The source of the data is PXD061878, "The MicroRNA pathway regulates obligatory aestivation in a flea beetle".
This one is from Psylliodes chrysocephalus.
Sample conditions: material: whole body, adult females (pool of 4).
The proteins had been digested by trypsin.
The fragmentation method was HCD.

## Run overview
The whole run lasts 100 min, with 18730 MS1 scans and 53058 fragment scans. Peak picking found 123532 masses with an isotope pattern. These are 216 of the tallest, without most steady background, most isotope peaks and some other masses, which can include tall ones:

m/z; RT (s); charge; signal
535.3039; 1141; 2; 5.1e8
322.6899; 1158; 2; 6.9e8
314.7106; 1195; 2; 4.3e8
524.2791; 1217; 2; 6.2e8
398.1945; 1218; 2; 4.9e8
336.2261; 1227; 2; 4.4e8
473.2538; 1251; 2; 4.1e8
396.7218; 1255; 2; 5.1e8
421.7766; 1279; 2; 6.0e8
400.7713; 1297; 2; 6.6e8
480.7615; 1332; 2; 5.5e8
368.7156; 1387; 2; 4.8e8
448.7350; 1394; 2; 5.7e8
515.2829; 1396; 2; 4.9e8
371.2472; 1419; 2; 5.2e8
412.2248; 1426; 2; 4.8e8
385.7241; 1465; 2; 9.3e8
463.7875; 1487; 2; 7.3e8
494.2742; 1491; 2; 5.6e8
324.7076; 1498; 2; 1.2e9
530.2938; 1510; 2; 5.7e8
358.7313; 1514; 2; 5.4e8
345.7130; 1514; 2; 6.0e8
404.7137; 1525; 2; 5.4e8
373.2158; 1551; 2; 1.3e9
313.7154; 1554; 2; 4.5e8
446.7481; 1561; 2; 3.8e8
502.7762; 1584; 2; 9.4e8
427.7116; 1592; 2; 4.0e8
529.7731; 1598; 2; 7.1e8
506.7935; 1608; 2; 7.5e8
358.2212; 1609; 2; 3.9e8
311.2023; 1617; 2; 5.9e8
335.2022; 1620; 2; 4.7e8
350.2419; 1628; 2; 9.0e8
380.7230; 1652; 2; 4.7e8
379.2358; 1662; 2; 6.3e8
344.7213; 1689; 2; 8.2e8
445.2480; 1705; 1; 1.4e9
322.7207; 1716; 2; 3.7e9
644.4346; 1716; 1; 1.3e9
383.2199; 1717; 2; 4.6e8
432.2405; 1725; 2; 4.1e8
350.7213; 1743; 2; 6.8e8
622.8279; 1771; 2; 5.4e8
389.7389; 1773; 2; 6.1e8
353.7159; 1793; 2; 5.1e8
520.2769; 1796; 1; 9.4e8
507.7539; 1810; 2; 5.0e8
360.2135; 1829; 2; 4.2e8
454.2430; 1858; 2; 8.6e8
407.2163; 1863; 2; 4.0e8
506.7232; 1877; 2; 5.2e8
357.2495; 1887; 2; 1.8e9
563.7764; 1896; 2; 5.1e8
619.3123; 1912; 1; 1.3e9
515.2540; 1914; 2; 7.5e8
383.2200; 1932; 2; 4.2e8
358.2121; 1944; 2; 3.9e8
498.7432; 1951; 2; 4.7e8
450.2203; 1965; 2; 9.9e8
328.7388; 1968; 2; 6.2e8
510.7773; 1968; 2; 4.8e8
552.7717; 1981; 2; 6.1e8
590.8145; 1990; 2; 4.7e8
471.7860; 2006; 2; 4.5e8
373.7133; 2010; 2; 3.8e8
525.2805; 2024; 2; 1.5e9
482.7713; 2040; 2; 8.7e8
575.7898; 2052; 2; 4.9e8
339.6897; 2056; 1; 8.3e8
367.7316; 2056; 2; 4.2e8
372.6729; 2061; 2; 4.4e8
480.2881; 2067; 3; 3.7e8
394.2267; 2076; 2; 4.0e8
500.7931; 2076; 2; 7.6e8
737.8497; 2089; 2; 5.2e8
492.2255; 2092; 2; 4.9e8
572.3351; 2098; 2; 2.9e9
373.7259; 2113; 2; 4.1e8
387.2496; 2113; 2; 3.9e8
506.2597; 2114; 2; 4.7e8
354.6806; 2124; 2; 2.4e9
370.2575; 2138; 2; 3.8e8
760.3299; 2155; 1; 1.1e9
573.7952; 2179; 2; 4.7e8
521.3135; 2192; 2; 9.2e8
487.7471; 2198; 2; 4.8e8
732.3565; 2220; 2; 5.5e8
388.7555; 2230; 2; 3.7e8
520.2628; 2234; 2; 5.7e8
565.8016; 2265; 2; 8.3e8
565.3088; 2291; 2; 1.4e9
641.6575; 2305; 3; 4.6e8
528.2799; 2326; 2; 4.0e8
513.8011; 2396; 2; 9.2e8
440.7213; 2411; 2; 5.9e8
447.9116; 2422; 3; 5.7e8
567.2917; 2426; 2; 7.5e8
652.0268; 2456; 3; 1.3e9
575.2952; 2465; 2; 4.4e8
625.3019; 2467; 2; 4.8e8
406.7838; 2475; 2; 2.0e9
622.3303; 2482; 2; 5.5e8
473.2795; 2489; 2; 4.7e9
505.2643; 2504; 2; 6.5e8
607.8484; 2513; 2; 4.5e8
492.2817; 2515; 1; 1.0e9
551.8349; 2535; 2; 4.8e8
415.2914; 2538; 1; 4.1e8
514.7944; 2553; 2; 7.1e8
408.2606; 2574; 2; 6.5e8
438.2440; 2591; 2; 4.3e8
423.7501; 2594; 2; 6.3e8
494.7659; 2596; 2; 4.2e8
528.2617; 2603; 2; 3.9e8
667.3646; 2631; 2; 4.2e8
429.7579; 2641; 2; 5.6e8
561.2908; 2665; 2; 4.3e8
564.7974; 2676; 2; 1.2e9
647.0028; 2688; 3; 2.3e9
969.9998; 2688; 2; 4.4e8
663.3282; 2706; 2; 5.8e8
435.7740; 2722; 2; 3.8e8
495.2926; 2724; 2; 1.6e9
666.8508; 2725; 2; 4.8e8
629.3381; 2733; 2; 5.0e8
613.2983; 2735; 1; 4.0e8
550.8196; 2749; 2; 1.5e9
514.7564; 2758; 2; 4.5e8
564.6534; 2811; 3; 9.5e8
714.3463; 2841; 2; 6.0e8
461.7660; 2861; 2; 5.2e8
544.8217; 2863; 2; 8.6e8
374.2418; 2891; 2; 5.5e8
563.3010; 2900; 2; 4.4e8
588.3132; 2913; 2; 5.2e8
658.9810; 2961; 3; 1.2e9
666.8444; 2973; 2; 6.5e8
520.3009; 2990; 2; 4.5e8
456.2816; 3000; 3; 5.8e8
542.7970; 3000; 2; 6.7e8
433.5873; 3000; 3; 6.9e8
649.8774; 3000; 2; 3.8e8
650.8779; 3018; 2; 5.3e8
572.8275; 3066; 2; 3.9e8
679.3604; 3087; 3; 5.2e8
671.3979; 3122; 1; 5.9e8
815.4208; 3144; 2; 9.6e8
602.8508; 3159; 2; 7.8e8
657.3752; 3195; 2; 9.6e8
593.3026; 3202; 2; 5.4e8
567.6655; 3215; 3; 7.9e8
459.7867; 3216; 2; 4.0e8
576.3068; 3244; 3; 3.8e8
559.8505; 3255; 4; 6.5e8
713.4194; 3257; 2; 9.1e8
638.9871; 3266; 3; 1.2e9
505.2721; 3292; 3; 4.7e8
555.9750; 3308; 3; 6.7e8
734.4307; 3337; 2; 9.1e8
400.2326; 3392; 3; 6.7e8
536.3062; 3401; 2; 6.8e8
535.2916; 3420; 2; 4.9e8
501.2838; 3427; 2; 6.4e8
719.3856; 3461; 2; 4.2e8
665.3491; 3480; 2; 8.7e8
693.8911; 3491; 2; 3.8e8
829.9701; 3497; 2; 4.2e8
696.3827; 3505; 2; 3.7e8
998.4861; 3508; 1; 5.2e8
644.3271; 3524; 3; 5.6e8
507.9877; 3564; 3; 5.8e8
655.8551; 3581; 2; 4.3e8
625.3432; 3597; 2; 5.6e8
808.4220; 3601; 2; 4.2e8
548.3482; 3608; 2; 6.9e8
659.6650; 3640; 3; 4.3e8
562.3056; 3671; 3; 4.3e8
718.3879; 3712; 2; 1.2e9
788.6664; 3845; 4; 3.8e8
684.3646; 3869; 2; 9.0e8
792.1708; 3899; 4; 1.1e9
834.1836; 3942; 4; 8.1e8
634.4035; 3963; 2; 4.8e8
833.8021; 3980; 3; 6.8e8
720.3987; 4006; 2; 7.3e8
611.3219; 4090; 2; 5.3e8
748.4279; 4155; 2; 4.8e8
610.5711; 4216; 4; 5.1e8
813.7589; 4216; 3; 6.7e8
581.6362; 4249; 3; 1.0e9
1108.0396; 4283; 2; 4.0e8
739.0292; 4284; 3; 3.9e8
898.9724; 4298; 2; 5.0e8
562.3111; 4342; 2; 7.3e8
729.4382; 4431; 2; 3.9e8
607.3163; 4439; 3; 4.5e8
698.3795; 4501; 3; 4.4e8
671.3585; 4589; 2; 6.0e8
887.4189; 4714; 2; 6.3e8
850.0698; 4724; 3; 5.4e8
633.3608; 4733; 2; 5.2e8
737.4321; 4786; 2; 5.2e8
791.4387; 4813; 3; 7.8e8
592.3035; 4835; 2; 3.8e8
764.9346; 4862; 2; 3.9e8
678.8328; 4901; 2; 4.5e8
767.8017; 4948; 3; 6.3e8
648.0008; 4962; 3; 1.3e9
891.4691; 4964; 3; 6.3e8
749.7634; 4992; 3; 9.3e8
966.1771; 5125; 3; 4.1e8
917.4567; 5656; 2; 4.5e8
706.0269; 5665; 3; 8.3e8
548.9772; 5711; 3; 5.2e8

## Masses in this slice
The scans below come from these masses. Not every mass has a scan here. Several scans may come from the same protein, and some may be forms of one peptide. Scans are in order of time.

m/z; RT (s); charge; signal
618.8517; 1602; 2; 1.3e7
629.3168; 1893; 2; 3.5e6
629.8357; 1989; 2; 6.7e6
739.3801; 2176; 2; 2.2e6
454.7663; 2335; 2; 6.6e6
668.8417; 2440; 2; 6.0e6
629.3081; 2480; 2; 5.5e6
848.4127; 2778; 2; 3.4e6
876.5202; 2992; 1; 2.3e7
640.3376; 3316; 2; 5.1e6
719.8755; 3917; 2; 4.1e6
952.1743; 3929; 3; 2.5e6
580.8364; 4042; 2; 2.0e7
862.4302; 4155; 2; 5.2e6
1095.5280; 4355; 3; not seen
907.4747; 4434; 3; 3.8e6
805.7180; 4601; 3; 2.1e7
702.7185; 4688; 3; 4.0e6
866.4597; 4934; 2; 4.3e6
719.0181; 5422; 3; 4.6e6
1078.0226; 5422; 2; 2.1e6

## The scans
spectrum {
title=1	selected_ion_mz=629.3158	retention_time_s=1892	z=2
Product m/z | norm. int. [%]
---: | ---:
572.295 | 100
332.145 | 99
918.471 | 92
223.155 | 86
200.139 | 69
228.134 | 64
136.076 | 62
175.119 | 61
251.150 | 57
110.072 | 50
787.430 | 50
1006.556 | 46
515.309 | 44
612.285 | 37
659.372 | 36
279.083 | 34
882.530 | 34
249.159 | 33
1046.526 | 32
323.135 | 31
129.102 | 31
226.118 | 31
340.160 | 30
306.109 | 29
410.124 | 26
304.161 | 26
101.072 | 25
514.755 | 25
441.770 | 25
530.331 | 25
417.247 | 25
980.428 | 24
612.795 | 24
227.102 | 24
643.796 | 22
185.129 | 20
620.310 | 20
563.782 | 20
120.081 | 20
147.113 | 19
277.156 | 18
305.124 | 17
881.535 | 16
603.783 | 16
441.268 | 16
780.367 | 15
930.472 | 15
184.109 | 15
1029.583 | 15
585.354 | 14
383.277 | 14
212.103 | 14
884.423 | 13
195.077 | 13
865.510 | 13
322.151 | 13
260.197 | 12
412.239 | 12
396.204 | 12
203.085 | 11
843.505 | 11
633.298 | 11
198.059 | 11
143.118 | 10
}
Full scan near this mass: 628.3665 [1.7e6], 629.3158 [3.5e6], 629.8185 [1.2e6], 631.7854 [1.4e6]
Peak labels: y1 +R at 175.119, y2 +E at 304.161, y3 +I at 417.247, y4 +L at 530.331, y5 +E at 659.372, y6 +Q at 787.430, y7 +M at 918.471, y8 +Q at 1046.526, y9^2 +P at 572.295, b2 +NP at 212.103, b3 +Q at 340.160, y9-NH3^2 at 563.782, b2-NH3 at 195.077, b3-H2O at 322.151, b3-NH3 at 323.135, a2 at 184.109, parent-H2O^2 at 620.310, imm. Q at 101.072
Best hit: NPQMQELIER (very strong, 99%)
Protein: Ubiquilin-like protein (PSYICH_LOCUS10759, A0A9P0GEU7)

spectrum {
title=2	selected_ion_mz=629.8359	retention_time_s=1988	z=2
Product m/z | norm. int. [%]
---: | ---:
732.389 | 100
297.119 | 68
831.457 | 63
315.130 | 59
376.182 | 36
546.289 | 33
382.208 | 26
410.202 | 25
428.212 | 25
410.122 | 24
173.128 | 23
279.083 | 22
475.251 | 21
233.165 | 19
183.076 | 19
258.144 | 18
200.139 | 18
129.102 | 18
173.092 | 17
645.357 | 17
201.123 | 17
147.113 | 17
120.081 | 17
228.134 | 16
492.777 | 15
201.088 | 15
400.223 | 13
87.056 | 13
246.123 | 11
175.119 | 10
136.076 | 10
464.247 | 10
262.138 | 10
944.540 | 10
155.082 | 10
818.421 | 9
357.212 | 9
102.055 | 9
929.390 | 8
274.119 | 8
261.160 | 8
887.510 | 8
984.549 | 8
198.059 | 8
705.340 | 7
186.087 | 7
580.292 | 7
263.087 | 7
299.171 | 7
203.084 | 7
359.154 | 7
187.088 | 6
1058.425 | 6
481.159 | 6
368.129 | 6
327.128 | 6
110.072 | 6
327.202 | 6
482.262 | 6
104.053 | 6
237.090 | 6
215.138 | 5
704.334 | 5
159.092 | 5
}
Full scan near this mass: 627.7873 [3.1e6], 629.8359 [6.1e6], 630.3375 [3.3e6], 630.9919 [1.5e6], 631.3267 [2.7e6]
Peak labels: y1 +K at 147.113, y2 +D at 262.138, y3 +N at 376.182, y4 +V at 475.251, y5 +A at 546.289, y6 +V at 645.357, y7 +S at 732.389, y8 +V at 831.457, y9 +L at 944.540, b2 +EA at 201.088, b3 +N at 315.130, b4 +L at 428.212, y1-H2O at 129.102, y3-NH3 at 359.154, b2-H2O at 183.076, b3-H2O at 297.119, b4-H2O at 410.202, a1 at 102.055, a2 at 173.092, internal AN at 186.087, internal NL-CO at 200.139, internal NL at 228.134, internal SVA at 258.144, internal ANL at 299.171, internal NLV at 327.202, internal VSVA at 357.212, imm. N at 87.056
Best hit: EANLVSVAVNDK (very strong, 99%)
Protein: Enoyl-CoA delta isomerase 1, mitochondrial (PSYICH_LOCUS3937, A0A9P0CJ71)

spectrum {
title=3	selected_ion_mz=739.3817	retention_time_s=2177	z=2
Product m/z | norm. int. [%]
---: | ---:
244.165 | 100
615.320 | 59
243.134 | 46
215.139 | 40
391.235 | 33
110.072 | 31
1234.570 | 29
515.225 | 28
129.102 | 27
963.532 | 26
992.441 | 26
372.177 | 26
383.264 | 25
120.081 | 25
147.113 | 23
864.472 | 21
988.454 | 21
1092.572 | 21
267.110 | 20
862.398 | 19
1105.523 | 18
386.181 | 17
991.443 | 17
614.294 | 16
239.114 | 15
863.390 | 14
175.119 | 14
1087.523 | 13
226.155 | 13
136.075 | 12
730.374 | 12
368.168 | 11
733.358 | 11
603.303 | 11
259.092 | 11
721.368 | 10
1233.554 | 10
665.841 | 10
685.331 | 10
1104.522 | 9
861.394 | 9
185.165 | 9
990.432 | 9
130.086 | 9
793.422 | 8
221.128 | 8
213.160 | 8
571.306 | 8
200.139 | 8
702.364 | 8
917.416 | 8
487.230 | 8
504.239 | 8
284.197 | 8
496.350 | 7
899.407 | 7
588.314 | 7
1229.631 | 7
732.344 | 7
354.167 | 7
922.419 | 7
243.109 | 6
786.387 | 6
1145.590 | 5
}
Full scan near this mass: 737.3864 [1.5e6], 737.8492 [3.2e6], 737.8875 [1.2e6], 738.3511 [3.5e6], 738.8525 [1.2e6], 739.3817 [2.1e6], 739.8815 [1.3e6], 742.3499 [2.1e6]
Peak labels: y1 +K at 147.113, y2 +P at 244.165, y3 +F at 391.235, y7 at 793.422, y8 +A at 864.472, y9 +V at 963.532, y10 +E at 1092.572, y11 +H at 1229.631, y11^2 at 615.320, y12^2 +T at 665.841, b3 +FTH at 386.181, b4 +E at 515.225, b5 +V at 614.294, b6 +A at 685.331, b8 +TM at 917.416, b9 +A at 988.454, b10 +V at 1087.523, y1-H2O at 129.102, y1-NH3 at 130.086, y2-H2O at 226.155, b3-H2O at 368.168, b8-H2O at 899.407, a2 at 221.128, a4 at 487.230, parent-H2O^2 at 730.374, internal TH at 239.114, internal HE at 267.110, imm. H at 110.072, imm. F at 120.081
Best hit: FTHEVATMAVFPK (very strong, 99%)
Protein: CRAL-TRIO domain-containing protein (PSYICH_LOCUS12635, A0A9P0D7E9)
Likely also present: IEELEEEVEAER (2+, m/z 737.85): y1 at 175.119, b2 at 243.134, b3 at 372.177, y4 at 504.239, y7 at 861.394, y8 at 990.432

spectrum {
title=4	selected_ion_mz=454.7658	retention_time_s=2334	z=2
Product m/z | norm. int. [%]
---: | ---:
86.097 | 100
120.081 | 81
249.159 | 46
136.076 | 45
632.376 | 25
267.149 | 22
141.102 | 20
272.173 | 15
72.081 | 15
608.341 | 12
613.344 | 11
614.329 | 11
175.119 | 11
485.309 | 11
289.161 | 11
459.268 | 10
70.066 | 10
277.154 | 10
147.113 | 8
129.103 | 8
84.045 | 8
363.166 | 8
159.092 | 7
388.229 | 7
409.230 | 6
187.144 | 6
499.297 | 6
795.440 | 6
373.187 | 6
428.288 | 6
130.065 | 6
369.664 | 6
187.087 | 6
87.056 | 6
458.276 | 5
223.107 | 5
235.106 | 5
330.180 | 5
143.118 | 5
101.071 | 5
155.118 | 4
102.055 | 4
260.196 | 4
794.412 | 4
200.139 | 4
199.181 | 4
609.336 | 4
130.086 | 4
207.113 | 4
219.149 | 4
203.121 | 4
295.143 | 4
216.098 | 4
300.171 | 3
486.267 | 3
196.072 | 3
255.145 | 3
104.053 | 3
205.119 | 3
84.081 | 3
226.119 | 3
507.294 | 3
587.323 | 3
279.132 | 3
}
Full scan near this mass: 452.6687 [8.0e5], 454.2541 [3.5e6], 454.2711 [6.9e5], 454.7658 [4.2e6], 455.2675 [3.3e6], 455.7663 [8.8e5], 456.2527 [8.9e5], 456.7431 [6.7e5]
Peak labels: y1 +K at 147.113, y2 +I at 260.196, y4 +PA at 428.288, y5 +G at 485.309, y6 +F at 632.376, y7 +Y at 795.440, b2 +LY at 277.154, y1-H2O at 129.103, y1-NH3 at 130.086, a2 at 249.159, internal GPA at 226.119, internal FGPA at 373.187, imm. P at 70.066, imm. K-NH3 at 84.081, imm. L/I at 86.097, imm. F at 120.081, imm. Y at 136.076
Best hit: LYFGPAIK (strong, 90%)
Protein: Glucosylceramidase (PSYICH_LOCUS3303, A0A9P0CLQ9)
Likely also present: FSIIQNAQAVGGR (3+, m/z 454.25): y1 at 175.119, b2 at 235.106, y3 at 289.161, y4 at 388.229, y5 at 459.268, y6 at 587.323

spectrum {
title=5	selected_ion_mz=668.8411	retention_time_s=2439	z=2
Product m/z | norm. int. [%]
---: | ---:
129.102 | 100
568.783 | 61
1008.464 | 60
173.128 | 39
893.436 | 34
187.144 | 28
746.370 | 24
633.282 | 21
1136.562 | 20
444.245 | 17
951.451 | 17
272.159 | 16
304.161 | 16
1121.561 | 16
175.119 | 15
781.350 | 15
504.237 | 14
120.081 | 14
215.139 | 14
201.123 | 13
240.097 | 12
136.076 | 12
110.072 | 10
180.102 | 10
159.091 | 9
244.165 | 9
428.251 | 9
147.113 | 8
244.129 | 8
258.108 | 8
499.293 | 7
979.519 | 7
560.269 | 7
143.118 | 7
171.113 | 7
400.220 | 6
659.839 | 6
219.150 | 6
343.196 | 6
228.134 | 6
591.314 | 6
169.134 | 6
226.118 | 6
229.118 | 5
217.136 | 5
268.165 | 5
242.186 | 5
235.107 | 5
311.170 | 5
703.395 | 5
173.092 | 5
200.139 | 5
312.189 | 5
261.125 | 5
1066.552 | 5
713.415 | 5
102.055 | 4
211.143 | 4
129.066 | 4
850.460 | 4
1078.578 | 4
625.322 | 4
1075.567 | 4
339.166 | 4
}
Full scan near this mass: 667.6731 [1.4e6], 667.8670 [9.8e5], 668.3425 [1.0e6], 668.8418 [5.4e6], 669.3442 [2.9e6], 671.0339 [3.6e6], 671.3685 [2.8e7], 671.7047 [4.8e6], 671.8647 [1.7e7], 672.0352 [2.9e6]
Peak labels: y1 +R at 175.119, y2 +E at 304.161, y4 +AE at 504.237, y5 +E at 633.282, y6 +L at 746.370, y7 +F at 893.436, y8 +D at 1008.464, y9 +K at 1136.562, y9^2 at 568.783, y10^2 +L at 625.322, b2 +SL at 201.123, b4 +KD at 444.245, b5 +F at 591.314, y9-NH3^2 at 560.269, b3-NH3 at 312.189, a2 at 173.128, parent-H2O^2 at 659.839, internal LK at 242.186, internal KD at 244.129, imm. E at 102.055, imm. F at 120.081
Best hit: SLKDFLEAEER (very strong, 99%)
Protein: CRAL-TRIO domain-containing protein (PSYICH_LOCUS12635, A0A9P0D7E9)
Likely also present: TLGLGLGQEEYR (2+, m/z 668.35): b2 at 215.139, b3 at 272.159, y6 at 781.350, y8 at 951.451, y10 at 1121.561

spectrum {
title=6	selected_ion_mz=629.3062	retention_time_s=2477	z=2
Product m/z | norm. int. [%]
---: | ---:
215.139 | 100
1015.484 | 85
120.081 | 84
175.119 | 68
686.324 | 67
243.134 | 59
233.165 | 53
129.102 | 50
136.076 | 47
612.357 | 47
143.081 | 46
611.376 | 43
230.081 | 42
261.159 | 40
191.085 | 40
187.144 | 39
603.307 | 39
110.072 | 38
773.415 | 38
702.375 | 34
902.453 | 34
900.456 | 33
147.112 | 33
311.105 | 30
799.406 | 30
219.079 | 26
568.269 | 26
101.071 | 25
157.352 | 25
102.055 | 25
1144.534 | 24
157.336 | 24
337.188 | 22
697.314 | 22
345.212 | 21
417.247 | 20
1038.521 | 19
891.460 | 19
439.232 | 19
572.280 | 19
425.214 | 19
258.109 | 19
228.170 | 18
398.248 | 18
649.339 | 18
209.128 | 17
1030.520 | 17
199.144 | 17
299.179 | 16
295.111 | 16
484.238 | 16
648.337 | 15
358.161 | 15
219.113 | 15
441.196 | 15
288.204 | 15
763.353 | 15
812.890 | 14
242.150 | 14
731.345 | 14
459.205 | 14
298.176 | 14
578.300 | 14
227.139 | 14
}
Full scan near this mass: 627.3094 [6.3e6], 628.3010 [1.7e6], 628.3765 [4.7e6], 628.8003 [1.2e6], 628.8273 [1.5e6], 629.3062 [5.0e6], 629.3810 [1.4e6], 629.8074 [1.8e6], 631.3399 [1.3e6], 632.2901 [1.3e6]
Peak labels: y1 +R at 175.119, y3 +SY at 425.214, y4 +F at 572.280, y6 +IN at 799.406, y7 +T at 900.456, y8 +D at 1015.484, y9 +E at 1144.534, b2 +LE at 243.134, b3 +D at 358.161, b4 +T at 459.205, b6 +IN at 686.324, b4-H2O at 441.196, a2 at 215.139, imm. E at 102.055, imm. F at 120.081, imm. Y at 136.076
Best hit: LEDTINFSYR (strong, 90%)
Protein: Nuclear pore protein (PSYICH_LOCUS10966, A0A9P0D7K7)

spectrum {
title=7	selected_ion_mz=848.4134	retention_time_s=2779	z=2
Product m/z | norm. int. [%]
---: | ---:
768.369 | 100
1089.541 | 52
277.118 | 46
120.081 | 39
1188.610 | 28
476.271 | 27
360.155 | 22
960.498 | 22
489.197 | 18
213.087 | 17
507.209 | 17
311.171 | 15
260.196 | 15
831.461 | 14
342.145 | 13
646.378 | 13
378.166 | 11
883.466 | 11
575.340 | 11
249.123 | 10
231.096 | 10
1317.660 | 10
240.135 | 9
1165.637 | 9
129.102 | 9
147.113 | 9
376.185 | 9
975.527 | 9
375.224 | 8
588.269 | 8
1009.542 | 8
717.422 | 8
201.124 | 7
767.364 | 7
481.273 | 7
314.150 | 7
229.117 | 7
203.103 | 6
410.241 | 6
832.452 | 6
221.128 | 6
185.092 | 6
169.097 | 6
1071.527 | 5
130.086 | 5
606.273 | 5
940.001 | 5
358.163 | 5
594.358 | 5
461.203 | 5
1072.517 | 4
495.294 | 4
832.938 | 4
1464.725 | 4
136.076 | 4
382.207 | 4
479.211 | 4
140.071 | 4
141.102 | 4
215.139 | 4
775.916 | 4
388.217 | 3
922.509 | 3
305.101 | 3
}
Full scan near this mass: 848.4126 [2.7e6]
Peak labels: y1 +K at 147.113, y2 +L at 260.196, y3 +D at 375.224, y4 +T at 476.271, y5 +V at 575.340, y6 +A at 646.378, y8 +NA at 831.461, y9 +E at 960.498, y10 +E at 1089.541, y11 +V at 1188.610, y12 +E at 1317.660, y13 +F at 1464.725, b2 +ET at 231.096, b3 +F at 378.166, b4 +E at 507.209, b5 +V at 606.273, y1-H2O at 129.102, y1-NH3 at 130.086, y10-H2O at 1071.527, y10-NH3 at 1072.517, b2-H2O at 213.087, b3-H2O at 360.155, b4-H2O at 489.197, b5-H2O at 588.269, a2 at 203.103, a4 at 479.211, internal VT at 201.124, internal TF-CO at 221.128, internal EV at 229.117, internal TF at 249.123, internal FE at 277.118, internal EVE at 358.163, internal FEV at 376.185, imm. F at 120.081
Best hit: ETFEVEENAAVTDLK at M+1 (very strong, 99%)
Protein: Ubiquilin-like protein (PSYICH_LOCUS10759, A0A9P0GEU7)

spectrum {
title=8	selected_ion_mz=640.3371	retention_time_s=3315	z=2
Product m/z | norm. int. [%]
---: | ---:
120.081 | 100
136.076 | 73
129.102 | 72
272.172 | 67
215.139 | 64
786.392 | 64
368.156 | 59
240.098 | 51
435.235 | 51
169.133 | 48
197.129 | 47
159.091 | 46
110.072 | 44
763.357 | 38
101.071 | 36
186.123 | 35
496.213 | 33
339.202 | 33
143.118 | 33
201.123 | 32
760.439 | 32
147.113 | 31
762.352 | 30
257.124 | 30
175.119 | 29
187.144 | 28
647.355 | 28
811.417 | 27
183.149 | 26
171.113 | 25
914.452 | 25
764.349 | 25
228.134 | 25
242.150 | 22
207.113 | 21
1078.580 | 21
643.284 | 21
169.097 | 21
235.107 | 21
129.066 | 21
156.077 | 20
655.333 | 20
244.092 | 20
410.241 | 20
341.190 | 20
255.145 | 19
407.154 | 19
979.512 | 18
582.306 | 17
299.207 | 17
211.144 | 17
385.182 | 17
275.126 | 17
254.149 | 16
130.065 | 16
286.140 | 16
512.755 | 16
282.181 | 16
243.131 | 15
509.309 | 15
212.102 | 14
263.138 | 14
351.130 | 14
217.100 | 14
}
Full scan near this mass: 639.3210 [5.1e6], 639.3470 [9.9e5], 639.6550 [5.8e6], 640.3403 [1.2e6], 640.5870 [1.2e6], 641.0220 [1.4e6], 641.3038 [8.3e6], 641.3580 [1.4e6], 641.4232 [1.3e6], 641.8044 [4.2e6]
Peak labels: y1 +K at 147.113, y6 at 647.355, y7 +I at 760.439, b2 +EN at 244.092, b3 +Y at 407.154, y1-H2O at 129.102, imm. Y at 136.076
Best hit: ENYIIGLGC(cam)LK (moderate, 75%); alternatively none of these (very weak, 25%)
Protein: CRAL-TRIO domain-containing protein (PSYICH_LOCUS12635, A0A9P0D7E9), if the peptide is right

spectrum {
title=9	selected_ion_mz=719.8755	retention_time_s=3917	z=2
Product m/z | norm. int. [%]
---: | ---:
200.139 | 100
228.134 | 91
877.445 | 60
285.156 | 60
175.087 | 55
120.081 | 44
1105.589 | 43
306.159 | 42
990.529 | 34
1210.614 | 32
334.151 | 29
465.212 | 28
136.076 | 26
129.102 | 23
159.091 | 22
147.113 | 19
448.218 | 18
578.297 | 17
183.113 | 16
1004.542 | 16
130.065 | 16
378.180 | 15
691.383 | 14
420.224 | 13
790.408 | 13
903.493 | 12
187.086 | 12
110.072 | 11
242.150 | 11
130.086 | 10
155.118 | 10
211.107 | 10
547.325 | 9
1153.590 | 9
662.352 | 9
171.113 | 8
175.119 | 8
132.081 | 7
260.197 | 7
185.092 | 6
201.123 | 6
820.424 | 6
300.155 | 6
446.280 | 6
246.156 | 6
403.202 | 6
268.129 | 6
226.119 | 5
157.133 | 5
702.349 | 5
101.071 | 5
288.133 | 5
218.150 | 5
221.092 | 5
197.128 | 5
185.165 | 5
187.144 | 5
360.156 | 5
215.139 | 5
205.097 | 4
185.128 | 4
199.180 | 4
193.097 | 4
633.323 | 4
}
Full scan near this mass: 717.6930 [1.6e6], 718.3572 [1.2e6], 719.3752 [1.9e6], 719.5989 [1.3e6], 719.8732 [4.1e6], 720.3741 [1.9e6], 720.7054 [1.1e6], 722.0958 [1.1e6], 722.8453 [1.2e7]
Peak labels: y1 +K at 147.113, y2 +I at 260.197, y3 +W at 446.280, y4 +T at 547.325, y5 +D at 662.352, y6 +Q at 790.408, y7 +L at 903.493, y8 +T at 1004.542, y9 +T at 1105.589, b2 +FW at 334.151, y1-H2O at 129.102, y1-NH3 at 130.086, a2 at 306.159, imm. Q at 101.071, imm. F at 120.081, imm. W at 159.091
Best hit: FWTTLQDTWIK (very strong, 99%)
Protein: Enoyl-CoA delta isomerase 1, mitochondrial (PSYICH_LOCUS3937, A0A9P0CJ71)
Likely also present: NLGYIGELLSC(cam)AK (2+, m/z 719.37): y2 at 218.150, b2 at 228.134, b3 at 285.156, y3 at 378.180, b4 at 448.218, y4 at 465.212, y5 at 578.297, y6 at 691.383, y7 at 820.424, y8 at 877.445, y9 at 990.529, y10 at 1153.590, y11 at 1210.614

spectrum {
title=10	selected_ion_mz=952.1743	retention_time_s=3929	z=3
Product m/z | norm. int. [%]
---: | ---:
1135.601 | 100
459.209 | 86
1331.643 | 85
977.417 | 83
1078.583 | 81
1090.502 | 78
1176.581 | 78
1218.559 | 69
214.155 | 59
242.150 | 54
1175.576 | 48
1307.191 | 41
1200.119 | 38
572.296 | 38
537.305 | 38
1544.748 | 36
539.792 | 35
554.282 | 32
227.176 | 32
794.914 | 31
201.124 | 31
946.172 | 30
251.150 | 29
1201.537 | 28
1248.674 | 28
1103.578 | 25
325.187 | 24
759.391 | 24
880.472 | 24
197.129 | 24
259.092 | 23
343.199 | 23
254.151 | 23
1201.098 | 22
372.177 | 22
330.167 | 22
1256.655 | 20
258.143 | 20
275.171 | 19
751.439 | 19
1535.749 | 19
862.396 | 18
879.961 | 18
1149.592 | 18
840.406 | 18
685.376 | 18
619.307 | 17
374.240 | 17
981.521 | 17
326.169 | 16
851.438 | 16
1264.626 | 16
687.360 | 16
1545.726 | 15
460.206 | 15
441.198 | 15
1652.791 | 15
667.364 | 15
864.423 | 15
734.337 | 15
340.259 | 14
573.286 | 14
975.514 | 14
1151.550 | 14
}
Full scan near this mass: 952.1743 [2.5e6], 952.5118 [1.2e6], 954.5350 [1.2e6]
Peak labels: y2 +QK at 275.171, y3 +V at 374.240, y4 +Y at 537.305, y6 +TI at 751.439, y7 +E at 880.472, y8 +T at 981.521, y9 +P at 1078.583, y9^2 at 539.792, y10 +G at 1135.601, y11 +L at 1248.674, y21^2 at 1149.592, y22^2 +T at 1200.119, y23^2 +I at 1256.655, y24^2 +T at 1307.191, b2 +QL at 242.150, b3 +T at 343.199, b8 at 975.514, y2-NH3 at 258.143, b3-H2O at 325.187, b3-NH3 at 326.169, b6-NH3 at 687.360, b14-H2O^2 at 759.391, b15-H2O^2 at 794.914, b16-H2O^2 at 851.438, b17-H2O^2 at 879.961, a2 at 214.155, parent-H2O^3 at 946.172
Best hit: QLTITFDRPTFASGALGPTETIYVQK (very strong, 99%)
Protein: Nuclear pore protein (PSYICH_LOCUS10966, A0A9P0D7K7)

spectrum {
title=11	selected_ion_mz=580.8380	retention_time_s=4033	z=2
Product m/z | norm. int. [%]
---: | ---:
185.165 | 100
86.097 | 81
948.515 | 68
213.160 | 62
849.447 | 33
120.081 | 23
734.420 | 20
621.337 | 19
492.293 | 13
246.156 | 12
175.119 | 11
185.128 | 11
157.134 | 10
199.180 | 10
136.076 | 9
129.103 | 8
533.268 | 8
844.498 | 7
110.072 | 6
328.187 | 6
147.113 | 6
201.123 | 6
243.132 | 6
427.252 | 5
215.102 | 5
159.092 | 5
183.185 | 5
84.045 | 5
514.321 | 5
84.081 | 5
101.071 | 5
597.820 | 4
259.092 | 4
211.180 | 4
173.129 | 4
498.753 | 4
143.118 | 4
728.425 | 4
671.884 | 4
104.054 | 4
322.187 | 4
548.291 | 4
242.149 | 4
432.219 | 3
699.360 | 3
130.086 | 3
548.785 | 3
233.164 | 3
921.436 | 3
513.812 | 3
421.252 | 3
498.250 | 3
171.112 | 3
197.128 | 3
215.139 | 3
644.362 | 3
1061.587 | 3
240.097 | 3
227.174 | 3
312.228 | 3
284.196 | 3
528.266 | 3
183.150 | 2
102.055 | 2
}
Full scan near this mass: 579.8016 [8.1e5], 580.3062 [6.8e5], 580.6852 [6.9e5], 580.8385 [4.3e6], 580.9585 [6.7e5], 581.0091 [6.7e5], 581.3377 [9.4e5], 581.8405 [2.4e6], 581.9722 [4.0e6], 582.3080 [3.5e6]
Peak labels: y1 +R at 175.119, y2 +F at 322.187, y3 +V at 421.252, y4 +A at 492.293, y5 +E at 621.337, y6 +I at 734.420, y7 +D at 849.447, y8 +V at 948.515, b2 +VI at 213.160, b3 +V at 312.228, b4 +D at 427.252, a2 at 185.165, internal AV-CO at 143.118, internal AV at 171.112, internal VD at 215.102, internal IE-CO at 215.139, internal IE at 243.132, internal IVD at 328.187, imm. E-H2O at 84.045, imm. L/I at 86.097, imm. E at 102.055, imm. F at 120.081
Best hit: VIVDIEAVFR (very strong, 99%)
Protein: Peptidase S1 domain-containing protein (PSYICH_LOCUS2147, A0A9P0CIR4)

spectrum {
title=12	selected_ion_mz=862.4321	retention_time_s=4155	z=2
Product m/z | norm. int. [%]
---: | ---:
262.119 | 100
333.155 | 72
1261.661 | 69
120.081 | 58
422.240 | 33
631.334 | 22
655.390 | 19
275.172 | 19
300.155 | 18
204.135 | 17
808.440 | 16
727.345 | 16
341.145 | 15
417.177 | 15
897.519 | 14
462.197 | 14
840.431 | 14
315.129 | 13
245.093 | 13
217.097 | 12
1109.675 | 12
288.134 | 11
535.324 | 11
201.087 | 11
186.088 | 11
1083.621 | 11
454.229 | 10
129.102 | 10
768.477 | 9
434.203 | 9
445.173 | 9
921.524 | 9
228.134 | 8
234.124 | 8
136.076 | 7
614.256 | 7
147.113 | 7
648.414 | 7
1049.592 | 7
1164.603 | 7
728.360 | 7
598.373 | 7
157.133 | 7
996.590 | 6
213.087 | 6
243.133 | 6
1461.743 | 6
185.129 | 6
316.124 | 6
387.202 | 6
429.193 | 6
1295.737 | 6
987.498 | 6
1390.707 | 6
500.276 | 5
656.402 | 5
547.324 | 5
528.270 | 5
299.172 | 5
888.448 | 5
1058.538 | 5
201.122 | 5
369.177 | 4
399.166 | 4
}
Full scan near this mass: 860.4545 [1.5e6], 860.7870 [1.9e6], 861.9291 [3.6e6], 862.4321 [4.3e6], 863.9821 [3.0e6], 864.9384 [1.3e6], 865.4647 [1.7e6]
Peak labels: y1 +K at 147.113, y2 +G at 204.135, y3 +A at 275.172, y4 +F at 422.240, y5 +I at 535.324, y6 +L at 648.414, y7 +C(cam) at 808.440, y8 +L at 921.524, y9 +Q at 1049.592, y10 +D at 1164.603, y11 +P at 1261.661, y11^2 at 631.334, y12 +E at 1390.707, y13 +A at 1461.743, b2 +FN at 262.119, b3 +A at 333.155, b4 +E at 462.197, y1-H2O at 129.102, b2-NH3 at 245.093, b4-NH3 at 445.173, a2 at 234.124, a4 at 434.203, internal NA at 186.088, internal AE at 201.087, internal PD at 213.087, internal NAE at 315.129, internal PDQ at 341.145, internal PDQL at 454.229, internal PDQLC(cam) at 614.256, internal PDQLC(cam)L at 727.345, imm. F at 120.081
Best hit: FNAEPDQLC(cam)LIFAGK at M+1 (very strong, 99%)
Protein: Ubiquilin-like protein (PSYICH_LOCUS10759, A0A9P0GEU7)

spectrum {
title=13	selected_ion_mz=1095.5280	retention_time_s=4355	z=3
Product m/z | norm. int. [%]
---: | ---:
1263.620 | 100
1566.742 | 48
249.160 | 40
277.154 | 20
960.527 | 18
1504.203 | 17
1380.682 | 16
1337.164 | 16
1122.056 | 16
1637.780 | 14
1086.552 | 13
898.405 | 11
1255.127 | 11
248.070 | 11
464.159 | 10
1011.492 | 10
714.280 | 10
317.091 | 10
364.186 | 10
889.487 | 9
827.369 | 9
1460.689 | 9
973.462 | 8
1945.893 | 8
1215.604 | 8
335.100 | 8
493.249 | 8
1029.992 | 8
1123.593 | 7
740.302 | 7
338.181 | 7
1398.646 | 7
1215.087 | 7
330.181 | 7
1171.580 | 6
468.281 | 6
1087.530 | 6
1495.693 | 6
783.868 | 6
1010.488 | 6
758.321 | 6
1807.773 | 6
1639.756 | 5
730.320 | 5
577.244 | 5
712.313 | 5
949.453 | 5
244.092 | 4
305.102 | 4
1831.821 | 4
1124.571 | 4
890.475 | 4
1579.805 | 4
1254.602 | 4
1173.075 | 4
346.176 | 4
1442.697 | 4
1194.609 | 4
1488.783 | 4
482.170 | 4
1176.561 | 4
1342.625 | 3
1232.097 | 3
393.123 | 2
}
Peak labels: y2 +YR at 338.181, y5 +SC(cam)E at 714.280, y6 +L at 827.369, y7 +A at 898.405, y8 +L at 1011.492, y9 +L at 1124.571, y12 +GGC(cam) at 1398.646, y14 +PA at 1566.742, y14^2 at 783.868, y15 +A at 1637.780, y18 +NGH at 1945.893, y18^2 at 973.462, y19^2 +I at 1029.992, y20^2 +L at 1086.552, y21^2 +A at 1122.056, y22^2 +V at 1171.580, y23^2 +S at 1215.087, y24^2 +P at 1263.620, y25^2 +F at 1337.164, y26^2 +S at 1380.682, y27^2 +C(cam) at 1460.689, y28^2 +S at 1504.203, b2 +LY at 277.154, b3 +S at 364.186, b6 +C(cam)SF at 758.321, y24-NH3^2 at 1255.127, y28-NH3^2 at 1495.693, b3-H2O at 346.176, b6-H2O at 740.302, a2 at 249.160, a6 at 730.320, internal SC(cam) at 248.070, internal SC(cam)S-H2O at 317.091, internal SC(cam)S at 335.100, internal PSVAL at 468.281, internal SC(cam)SF at 482.170
Best hit: LYSC(cam)SFPSVALINGHAPAGGC(cam)LLALSC(cam)EYR at M+1 (very strong, 99%)
Protein: Enoyl-CoA delta isomerase 1, mitochondrial (PSYICH_LOCUS3937, A0A9P0CJ71)

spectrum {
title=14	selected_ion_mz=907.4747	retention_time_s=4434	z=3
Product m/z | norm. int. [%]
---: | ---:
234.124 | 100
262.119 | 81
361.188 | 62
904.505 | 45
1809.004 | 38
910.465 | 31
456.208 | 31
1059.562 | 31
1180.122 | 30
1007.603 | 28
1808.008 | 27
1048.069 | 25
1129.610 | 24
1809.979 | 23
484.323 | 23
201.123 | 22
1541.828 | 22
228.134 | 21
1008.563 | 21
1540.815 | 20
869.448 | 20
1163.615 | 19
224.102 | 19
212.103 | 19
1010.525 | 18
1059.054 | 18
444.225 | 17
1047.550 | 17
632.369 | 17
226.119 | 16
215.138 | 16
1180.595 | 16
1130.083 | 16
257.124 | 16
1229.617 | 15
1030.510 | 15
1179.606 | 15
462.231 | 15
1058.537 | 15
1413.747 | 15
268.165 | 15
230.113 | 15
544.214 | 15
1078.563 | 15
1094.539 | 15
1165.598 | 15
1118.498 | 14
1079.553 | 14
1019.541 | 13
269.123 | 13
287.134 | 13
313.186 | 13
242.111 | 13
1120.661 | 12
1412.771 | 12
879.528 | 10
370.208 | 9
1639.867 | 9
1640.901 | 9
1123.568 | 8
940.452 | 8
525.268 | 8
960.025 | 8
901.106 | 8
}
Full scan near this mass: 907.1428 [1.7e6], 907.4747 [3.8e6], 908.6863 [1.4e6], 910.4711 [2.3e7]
Peak labels: y7 at 879.528, y9 +GA at 1007.603, y10 +L at 1120.661, y12 +EY at 1412.771, y13 +Q at 1540.815, y16 +PAV at 1808.008, y16^2 at 904.505, y19^2 +GTQ at 1047.550, y21^2 +TY at 1179.606, b2 +NF at 262.119, b3 +V at 361.188, b4 +T at 462.231, y17-NH3^2 at 960.025, y18-NH3^2 at 1010.525, b4-H2O at 444.225, a2 at 234.124, internal PAV at 268.165, internal GTQ-H2O at 269.123, internal GTQ at 287.134, internal PAVQE at 525.268, y13 13C at 1541.828, y16 13C at 1809.004
Best hit: NFVTYGTQPAVQEYLGAYLQSLKK at M+2 (weak, 50%); alternatively NFVTYGTQ(deam)PAVQEYLGAYLQSLKK at M+1 (weak, 40%)
Protein: Enoyl-CoA delta isomerase 1, mitochondrial (PSYICH_LOCUS3937, A0A9P0CJ71)

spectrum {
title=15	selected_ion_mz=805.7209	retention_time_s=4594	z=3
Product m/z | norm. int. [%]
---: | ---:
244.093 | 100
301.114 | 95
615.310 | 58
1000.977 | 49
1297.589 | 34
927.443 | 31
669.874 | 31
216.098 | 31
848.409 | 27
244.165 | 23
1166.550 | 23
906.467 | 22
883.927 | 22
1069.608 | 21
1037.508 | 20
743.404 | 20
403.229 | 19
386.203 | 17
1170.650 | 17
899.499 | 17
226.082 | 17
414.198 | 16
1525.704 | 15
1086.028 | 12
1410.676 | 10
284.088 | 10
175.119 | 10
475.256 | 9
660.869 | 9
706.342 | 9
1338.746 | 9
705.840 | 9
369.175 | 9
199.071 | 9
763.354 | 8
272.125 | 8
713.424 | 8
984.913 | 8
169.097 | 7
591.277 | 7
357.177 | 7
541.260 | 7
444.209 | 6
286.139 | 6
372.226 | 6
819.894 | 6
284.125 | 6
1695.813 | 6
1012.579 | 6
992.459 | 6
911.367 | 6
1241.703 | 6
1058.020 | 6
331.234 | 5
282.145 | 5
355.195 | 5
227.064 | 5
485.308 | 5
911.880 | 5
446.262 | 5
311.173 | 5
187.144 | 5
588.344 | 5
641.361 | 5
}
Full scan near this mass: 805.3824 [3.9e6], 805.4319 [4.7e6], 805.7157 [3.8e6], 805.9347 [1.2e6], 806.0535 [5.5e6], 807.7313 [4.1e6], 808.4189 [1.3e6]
Peak labels: y1 +R at 175.119, y3 +VE at 403.229, y5 +PD at 615.310, y6 +K at 743.404, y7 +Y at 906.467, y8 +M at 1037.508, y9 +E at 1166.550, y10 +M at 1297.589, y11 +I at 1410.676, y11^2 at 705.840, y12 +D at 1525.704, y12^2 at 763.354, y13^2 +L at 819.894, y14 +G at 1695.813, y14^2 at 848.409, y15^2 +A at 883.927, y16^2 +S at 927.443, y17^2 +F at 1000.977, y19^2 +GI at 1086.028, b2 +NE at 244.093, b3 +G at 301.114, b4 +I at 414.198, y3-NH3 at 386.203, y17-NH3^2 at 992.459, b2-H2O at 226.082, b2-NH3 at 227.064, b3-NH3 at 284.088, a2 at 216.098, internal GLD at 286.139, internal AGLD at 357.177, y11^2 13C at 706.342
Best hit: NEGIFSAGLDIMEMYKPDVER at M+1 (very strong, 99%)
Protein: Enoyl-CoA delta isomerase 1, mitochondrial (PSYICH_LOCUS3937, A0A9P0CJ71)

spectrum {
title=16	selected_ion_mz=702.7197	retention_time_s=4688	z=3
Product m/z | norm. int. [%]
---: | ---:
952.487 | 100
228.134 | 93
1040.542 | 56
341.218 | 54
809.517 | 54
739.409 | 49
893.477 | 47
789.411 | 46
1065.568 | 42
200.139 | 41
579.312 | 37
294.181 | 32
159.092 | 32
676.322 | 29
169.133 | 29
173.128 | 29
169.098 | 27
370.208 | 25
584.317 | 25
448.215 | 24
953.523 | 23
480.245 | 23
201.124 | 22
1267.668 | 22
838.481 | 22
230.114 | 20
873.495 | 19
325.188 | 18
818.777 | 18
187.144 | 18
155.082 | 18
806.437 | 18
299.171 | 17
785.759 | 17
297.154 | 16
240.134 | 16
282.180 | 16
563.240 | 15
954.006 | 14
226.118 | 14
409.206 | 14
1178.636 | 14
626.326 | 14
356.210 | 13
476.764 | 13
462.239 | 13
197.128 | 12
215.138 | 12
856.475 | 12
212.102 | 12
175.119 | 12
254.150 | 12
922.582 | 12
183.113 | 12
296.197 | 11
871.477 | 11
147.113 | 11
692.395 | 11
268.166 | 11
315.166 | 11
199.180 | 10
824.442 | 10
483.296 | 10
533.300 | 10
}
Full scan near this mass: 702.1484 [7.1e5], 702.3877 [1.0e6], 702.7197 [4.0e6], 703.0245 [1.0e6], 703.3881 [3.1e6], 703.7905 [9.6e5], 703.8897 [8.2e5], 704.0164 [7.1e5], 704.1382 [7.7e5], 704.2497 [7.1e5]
Peak labels: y1 +K at 147.113, y2 +F at 294.181, y3 +D at 409.206, y4 +A at 480.245, y5 +V at 579.312, y6 +I at 692.395, y7 +N at 806.437, y8 +S at 893.477, y9 +F at 1040.542, y11 +NI at 1267.668, b6 at 626.326, b7 +L at 739.409, b7^2 at 370.208, b8 +V at 838.481, b9^2 +N at 476.764, b10^2 +I at 533.300, y4-H2O at 462.239, y7-NH3 at 789.411, internal SNI-H2O at 297.154, internal SNI at 315.166, internal PNL at 325.188
Best hit: GTQKPNLVNIFSNIVADFK at M+1 (very strong, 99%)
Protein: Nuclear pore protein (PSYICH_LOCUS10966, A0A9P0D7K7)

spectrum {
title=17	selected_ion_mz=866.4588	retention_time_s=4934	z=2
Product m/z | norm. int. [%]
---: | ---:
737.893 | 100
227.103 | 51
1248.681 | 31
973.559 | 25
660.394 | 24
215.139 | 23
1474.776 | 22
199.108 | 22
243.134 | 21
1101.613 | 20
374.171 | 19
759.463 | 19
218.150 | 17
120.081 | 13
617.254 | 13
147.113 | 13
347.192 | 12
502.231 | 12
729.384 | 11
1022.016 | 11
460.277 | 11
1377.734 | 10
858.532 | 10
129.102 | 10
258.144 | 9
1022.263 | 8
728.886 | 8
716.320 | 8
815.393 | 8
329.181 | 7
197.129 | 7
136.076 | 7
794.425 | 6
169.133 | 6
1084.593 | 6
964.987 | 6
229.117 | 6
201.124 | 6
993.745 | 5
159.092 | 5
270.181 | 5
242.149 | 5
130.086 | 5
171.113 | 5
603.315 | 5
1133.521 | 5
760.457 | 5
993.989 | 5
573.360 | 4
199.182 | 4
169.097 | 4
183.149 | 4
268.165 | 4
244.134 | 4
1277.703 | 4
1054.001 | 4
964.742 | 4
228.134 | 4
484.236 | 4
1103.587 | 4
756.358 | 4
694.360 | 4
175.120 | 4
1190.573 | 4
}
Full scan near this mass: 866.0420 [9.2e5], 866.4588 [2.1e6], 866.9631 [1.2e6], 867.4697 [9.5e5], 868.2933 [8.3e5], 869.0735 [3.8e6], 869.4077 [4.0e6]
Peak labels: y1 +K at 147.113, y2 +A at 218.150, y3 +E at 347.192, y4 +L at 460.277, y5 +L at 573.360, y6 +S at 660.394, y7 +V at 759.463, y8 +V at 858.532, y9 +D at 973.559, y10 +Q at 1101.613, y11 +F at 1248.681, y12 +E at 1377.734, y13 +P at 1474.776, y13^2 at 737.893, b3 +SGL at 258.144, b5 +PE at 484.236, y1-H2O at 129.102, y1-NH3 at 130.086, y2-NH3 at 201.124, y3-H2O at 329.181, y10-NH3 at 1084.593, y13-H2O^2 at 728.886, y13-NH3^2 at 729.384, internal GL at 171.113, internal PE-CO at 199.108, internal LE-CO at 215.139, internal PE at 227.103, internal LE at 243.134, internal GLP at 268.165, internal PEF at 374.171, internal PEFQ at 502.231, internal PEFQD at 617.254, internal PEFQDV at 716.320, imm. F at 120.081
Best hit: SGLPEFQDVVSLLEAK (very strong, 99%)
Protein: Nuclear pore protein (PSYICH_LOCUS10966, A0A9P0D7K7)

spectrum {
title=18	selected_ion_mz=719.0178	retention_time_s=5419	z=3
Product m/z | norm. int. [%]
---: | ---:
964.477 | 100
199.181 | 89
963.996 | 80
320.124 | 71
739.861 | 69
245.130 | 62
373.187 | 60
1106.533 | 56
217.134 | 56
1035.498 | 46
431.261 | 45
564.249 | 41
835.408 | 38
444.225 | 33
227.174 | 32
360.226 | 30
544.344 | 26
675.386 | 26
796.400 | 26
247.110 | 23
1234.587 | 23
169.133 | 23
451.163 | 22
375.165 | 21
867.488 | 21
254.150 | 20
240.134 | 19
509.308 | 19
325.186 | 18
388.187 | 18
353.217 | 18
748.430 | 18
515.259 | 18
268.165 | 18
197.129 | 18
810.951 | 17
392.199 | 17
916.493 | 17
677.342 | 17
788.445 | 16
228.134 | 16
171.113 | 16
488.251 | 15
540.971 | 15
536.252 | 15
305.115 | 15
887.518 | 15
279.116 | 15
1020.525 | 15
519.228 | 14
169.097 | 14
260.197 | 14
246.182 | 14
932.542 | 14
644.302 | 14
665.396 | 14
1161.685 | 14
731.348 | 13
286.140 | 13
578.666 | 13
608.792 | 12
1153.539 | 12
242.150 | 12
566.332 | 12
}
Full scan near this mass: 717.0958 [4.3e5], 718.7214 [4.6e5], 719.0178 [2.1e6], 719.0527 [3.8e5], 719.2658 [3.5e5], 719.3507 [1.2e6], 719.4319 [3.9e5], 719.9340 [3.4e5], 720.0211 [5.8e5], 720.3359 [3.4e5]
Peak labels: y2 +VK at 246.182, y3 +N at 360.226, y4 +A at 431.261, y5 +L at 544.344, y6 +M at 675.386, y7 +C(cam) at 835.408, y9 +AE at 1035.498, y10 +A at 1106.533, y11 +Q at 1234.587, y13^2 +PF at 739.861, y14^2 +L at 796.400, b3 +GDF at 320.124, b4 +M at 451.163, b5 +L at 564.249, y11-H2O^2 at 608.792, y13-NH3^2 at 731.348, a5 at 536.252, internal PFQ at 373.187, internal FML at 392.199, internal PFQA at 444.225, internal PFQAA at 515.259, internal PFQAAE at 644.302
Best hit: GDFMLLPFQAAEC(cam)MLANVK (very strong, 99%)
Protein: Tudor domain-containing protein (PSYICH_LOCUS2271, A0A9P0G6X4)

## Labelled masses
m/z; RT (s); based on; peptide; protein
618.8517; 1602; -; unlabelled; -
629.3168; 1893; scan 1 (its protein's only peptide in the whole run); NPQMQELIER; Ubiquilin-like protein (A0A9P0GEU7) (rests on one peptide)
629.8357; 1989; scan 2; EANLVSVAVNDK; Enoyl-CoA delta isomerase 1, mitochondrial (A0A9P0CJ71)
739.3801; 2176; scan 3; FTHEVATMAVFPK; CRAL-TRIO domain-containing protein (A0A9P0D7E9)
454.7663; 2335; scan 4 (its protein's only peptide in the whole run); LYFGPAIK; Glucosylceramidase (A0A9P0CLQ9) (rests on one peptide)
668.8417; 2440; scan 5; SLKDFLEAEER; CRAL-TRIO domain-containing protein (A0A9P0D7E9)
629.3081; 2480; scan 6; LEDTINFSYR; Nuclear pore protein (A0A9P0D7K7)
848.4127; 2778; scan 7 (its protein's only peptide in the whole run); ETFEVEENAAVTDLK at M+1; Ubiquilin-like protein (A0A9P0GEU7) (rests on one peptide)
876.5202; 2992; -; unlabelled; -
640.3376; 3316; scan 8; ENYIIGLGC(cam)LK (uncertain); CRAL-TRIO domain-containing protein (A0A9P0D7E9), if the peptide is right
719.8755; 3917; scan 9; FWTTLQDTWIK; Enoyl-CoA delta isomerase 1, mitochondrial (A0A9P0CJ71)
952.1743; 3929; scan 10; QLTITFDRPTFASGALGPTETIYVQK; Nuclear pore protein (A0A9P0D7K7)
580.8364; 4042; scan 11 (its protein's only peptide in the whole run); VIVDIEAVFR; Peptidase S1 domain-containing protein (A0A9P0CIR4) (rests on one peptide)
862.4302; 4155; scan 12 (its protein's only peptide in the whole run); FNAEPDQLC(cam)LIFAGK at M+1; Ubiquilin-like protein (A0A9P0GEU7) (rests on one peptide)
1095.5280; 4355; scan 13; LYSC(cam)SFPSVALINGHAPAGGC(cam)LLALSC(cam)EYR at M+1; Enoyl-CoA delta isomerase 1, mitochondrial (A0A9P0CJ71)
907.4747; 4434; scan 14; NFVTYGTQPAVQEYLGAYLQSLKK at M+2 (uncertain); Enoyl-CoA delta isomerase 1, mitochondrial (A0A9P0CJ71)
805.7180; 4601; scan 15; NEGIFSAGLDIMEMYKPDVER at M+1; Enoyl-CoA delta isomerase 1, mitochondrial (A0A9P0CJ71)
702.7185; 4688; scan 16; GTQKPNLVNIFSNIVADFK at M+1; Nuclear pore protein (A0A9P0D7K7)
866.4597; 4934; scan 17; SGLPEFQDVVSLLEAK; Nuclear pore protein (A0A9P0D7K7)
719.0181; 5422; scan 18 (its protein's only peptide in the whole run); GDFMLLPFQAAEC(cam)MLANVK; Tudor domain-containing protein (A0A9P0G6X4) (rests on one peptide)
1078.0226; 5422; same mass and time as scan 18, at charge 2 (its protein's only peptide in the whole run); GDFMLLPFQAAEC(cam)MLANVK; Tudor domain-containing protein (A0A9P0G6X4) (rests on one peptide)

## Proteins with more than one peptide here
- Scans 1, 7 and 12: 3 peptides of Ubiquilin-like protein (PSYICH_LOCUS10759, A0A9P0GEU7). These scans cover residues 119-133, 140-154 and 265-274 of its 572 residues.
- Scans 2, 9, 13, 14 and 15: 5 peptides of Enoyl-CoA delta isomerase 1, mitochondrial (PSYICH_LOCUS3937, A0A9P0CJ71). These scans cover residues 22-33, 78-98, 102-142 and 253-276 of its 280 residues.
- Scans 3 and 5: 2 peptides of CRAL-TRIO domain-containing protein (PSYICH_LOCUS12635, A0A9P0D7E9). These scans cover residues 90-102 and 262-272 of its 281 residues. Scan 8 may belong here too.
- Scans 6, 10, 16 and 17: 4 peptides of Nuclear pore protein (PSYICH_LOCUS10966, A0A9P0D7K7). These scans cover residues 156-181, 192-210, 336-351 and 363-372 of its 812 residues.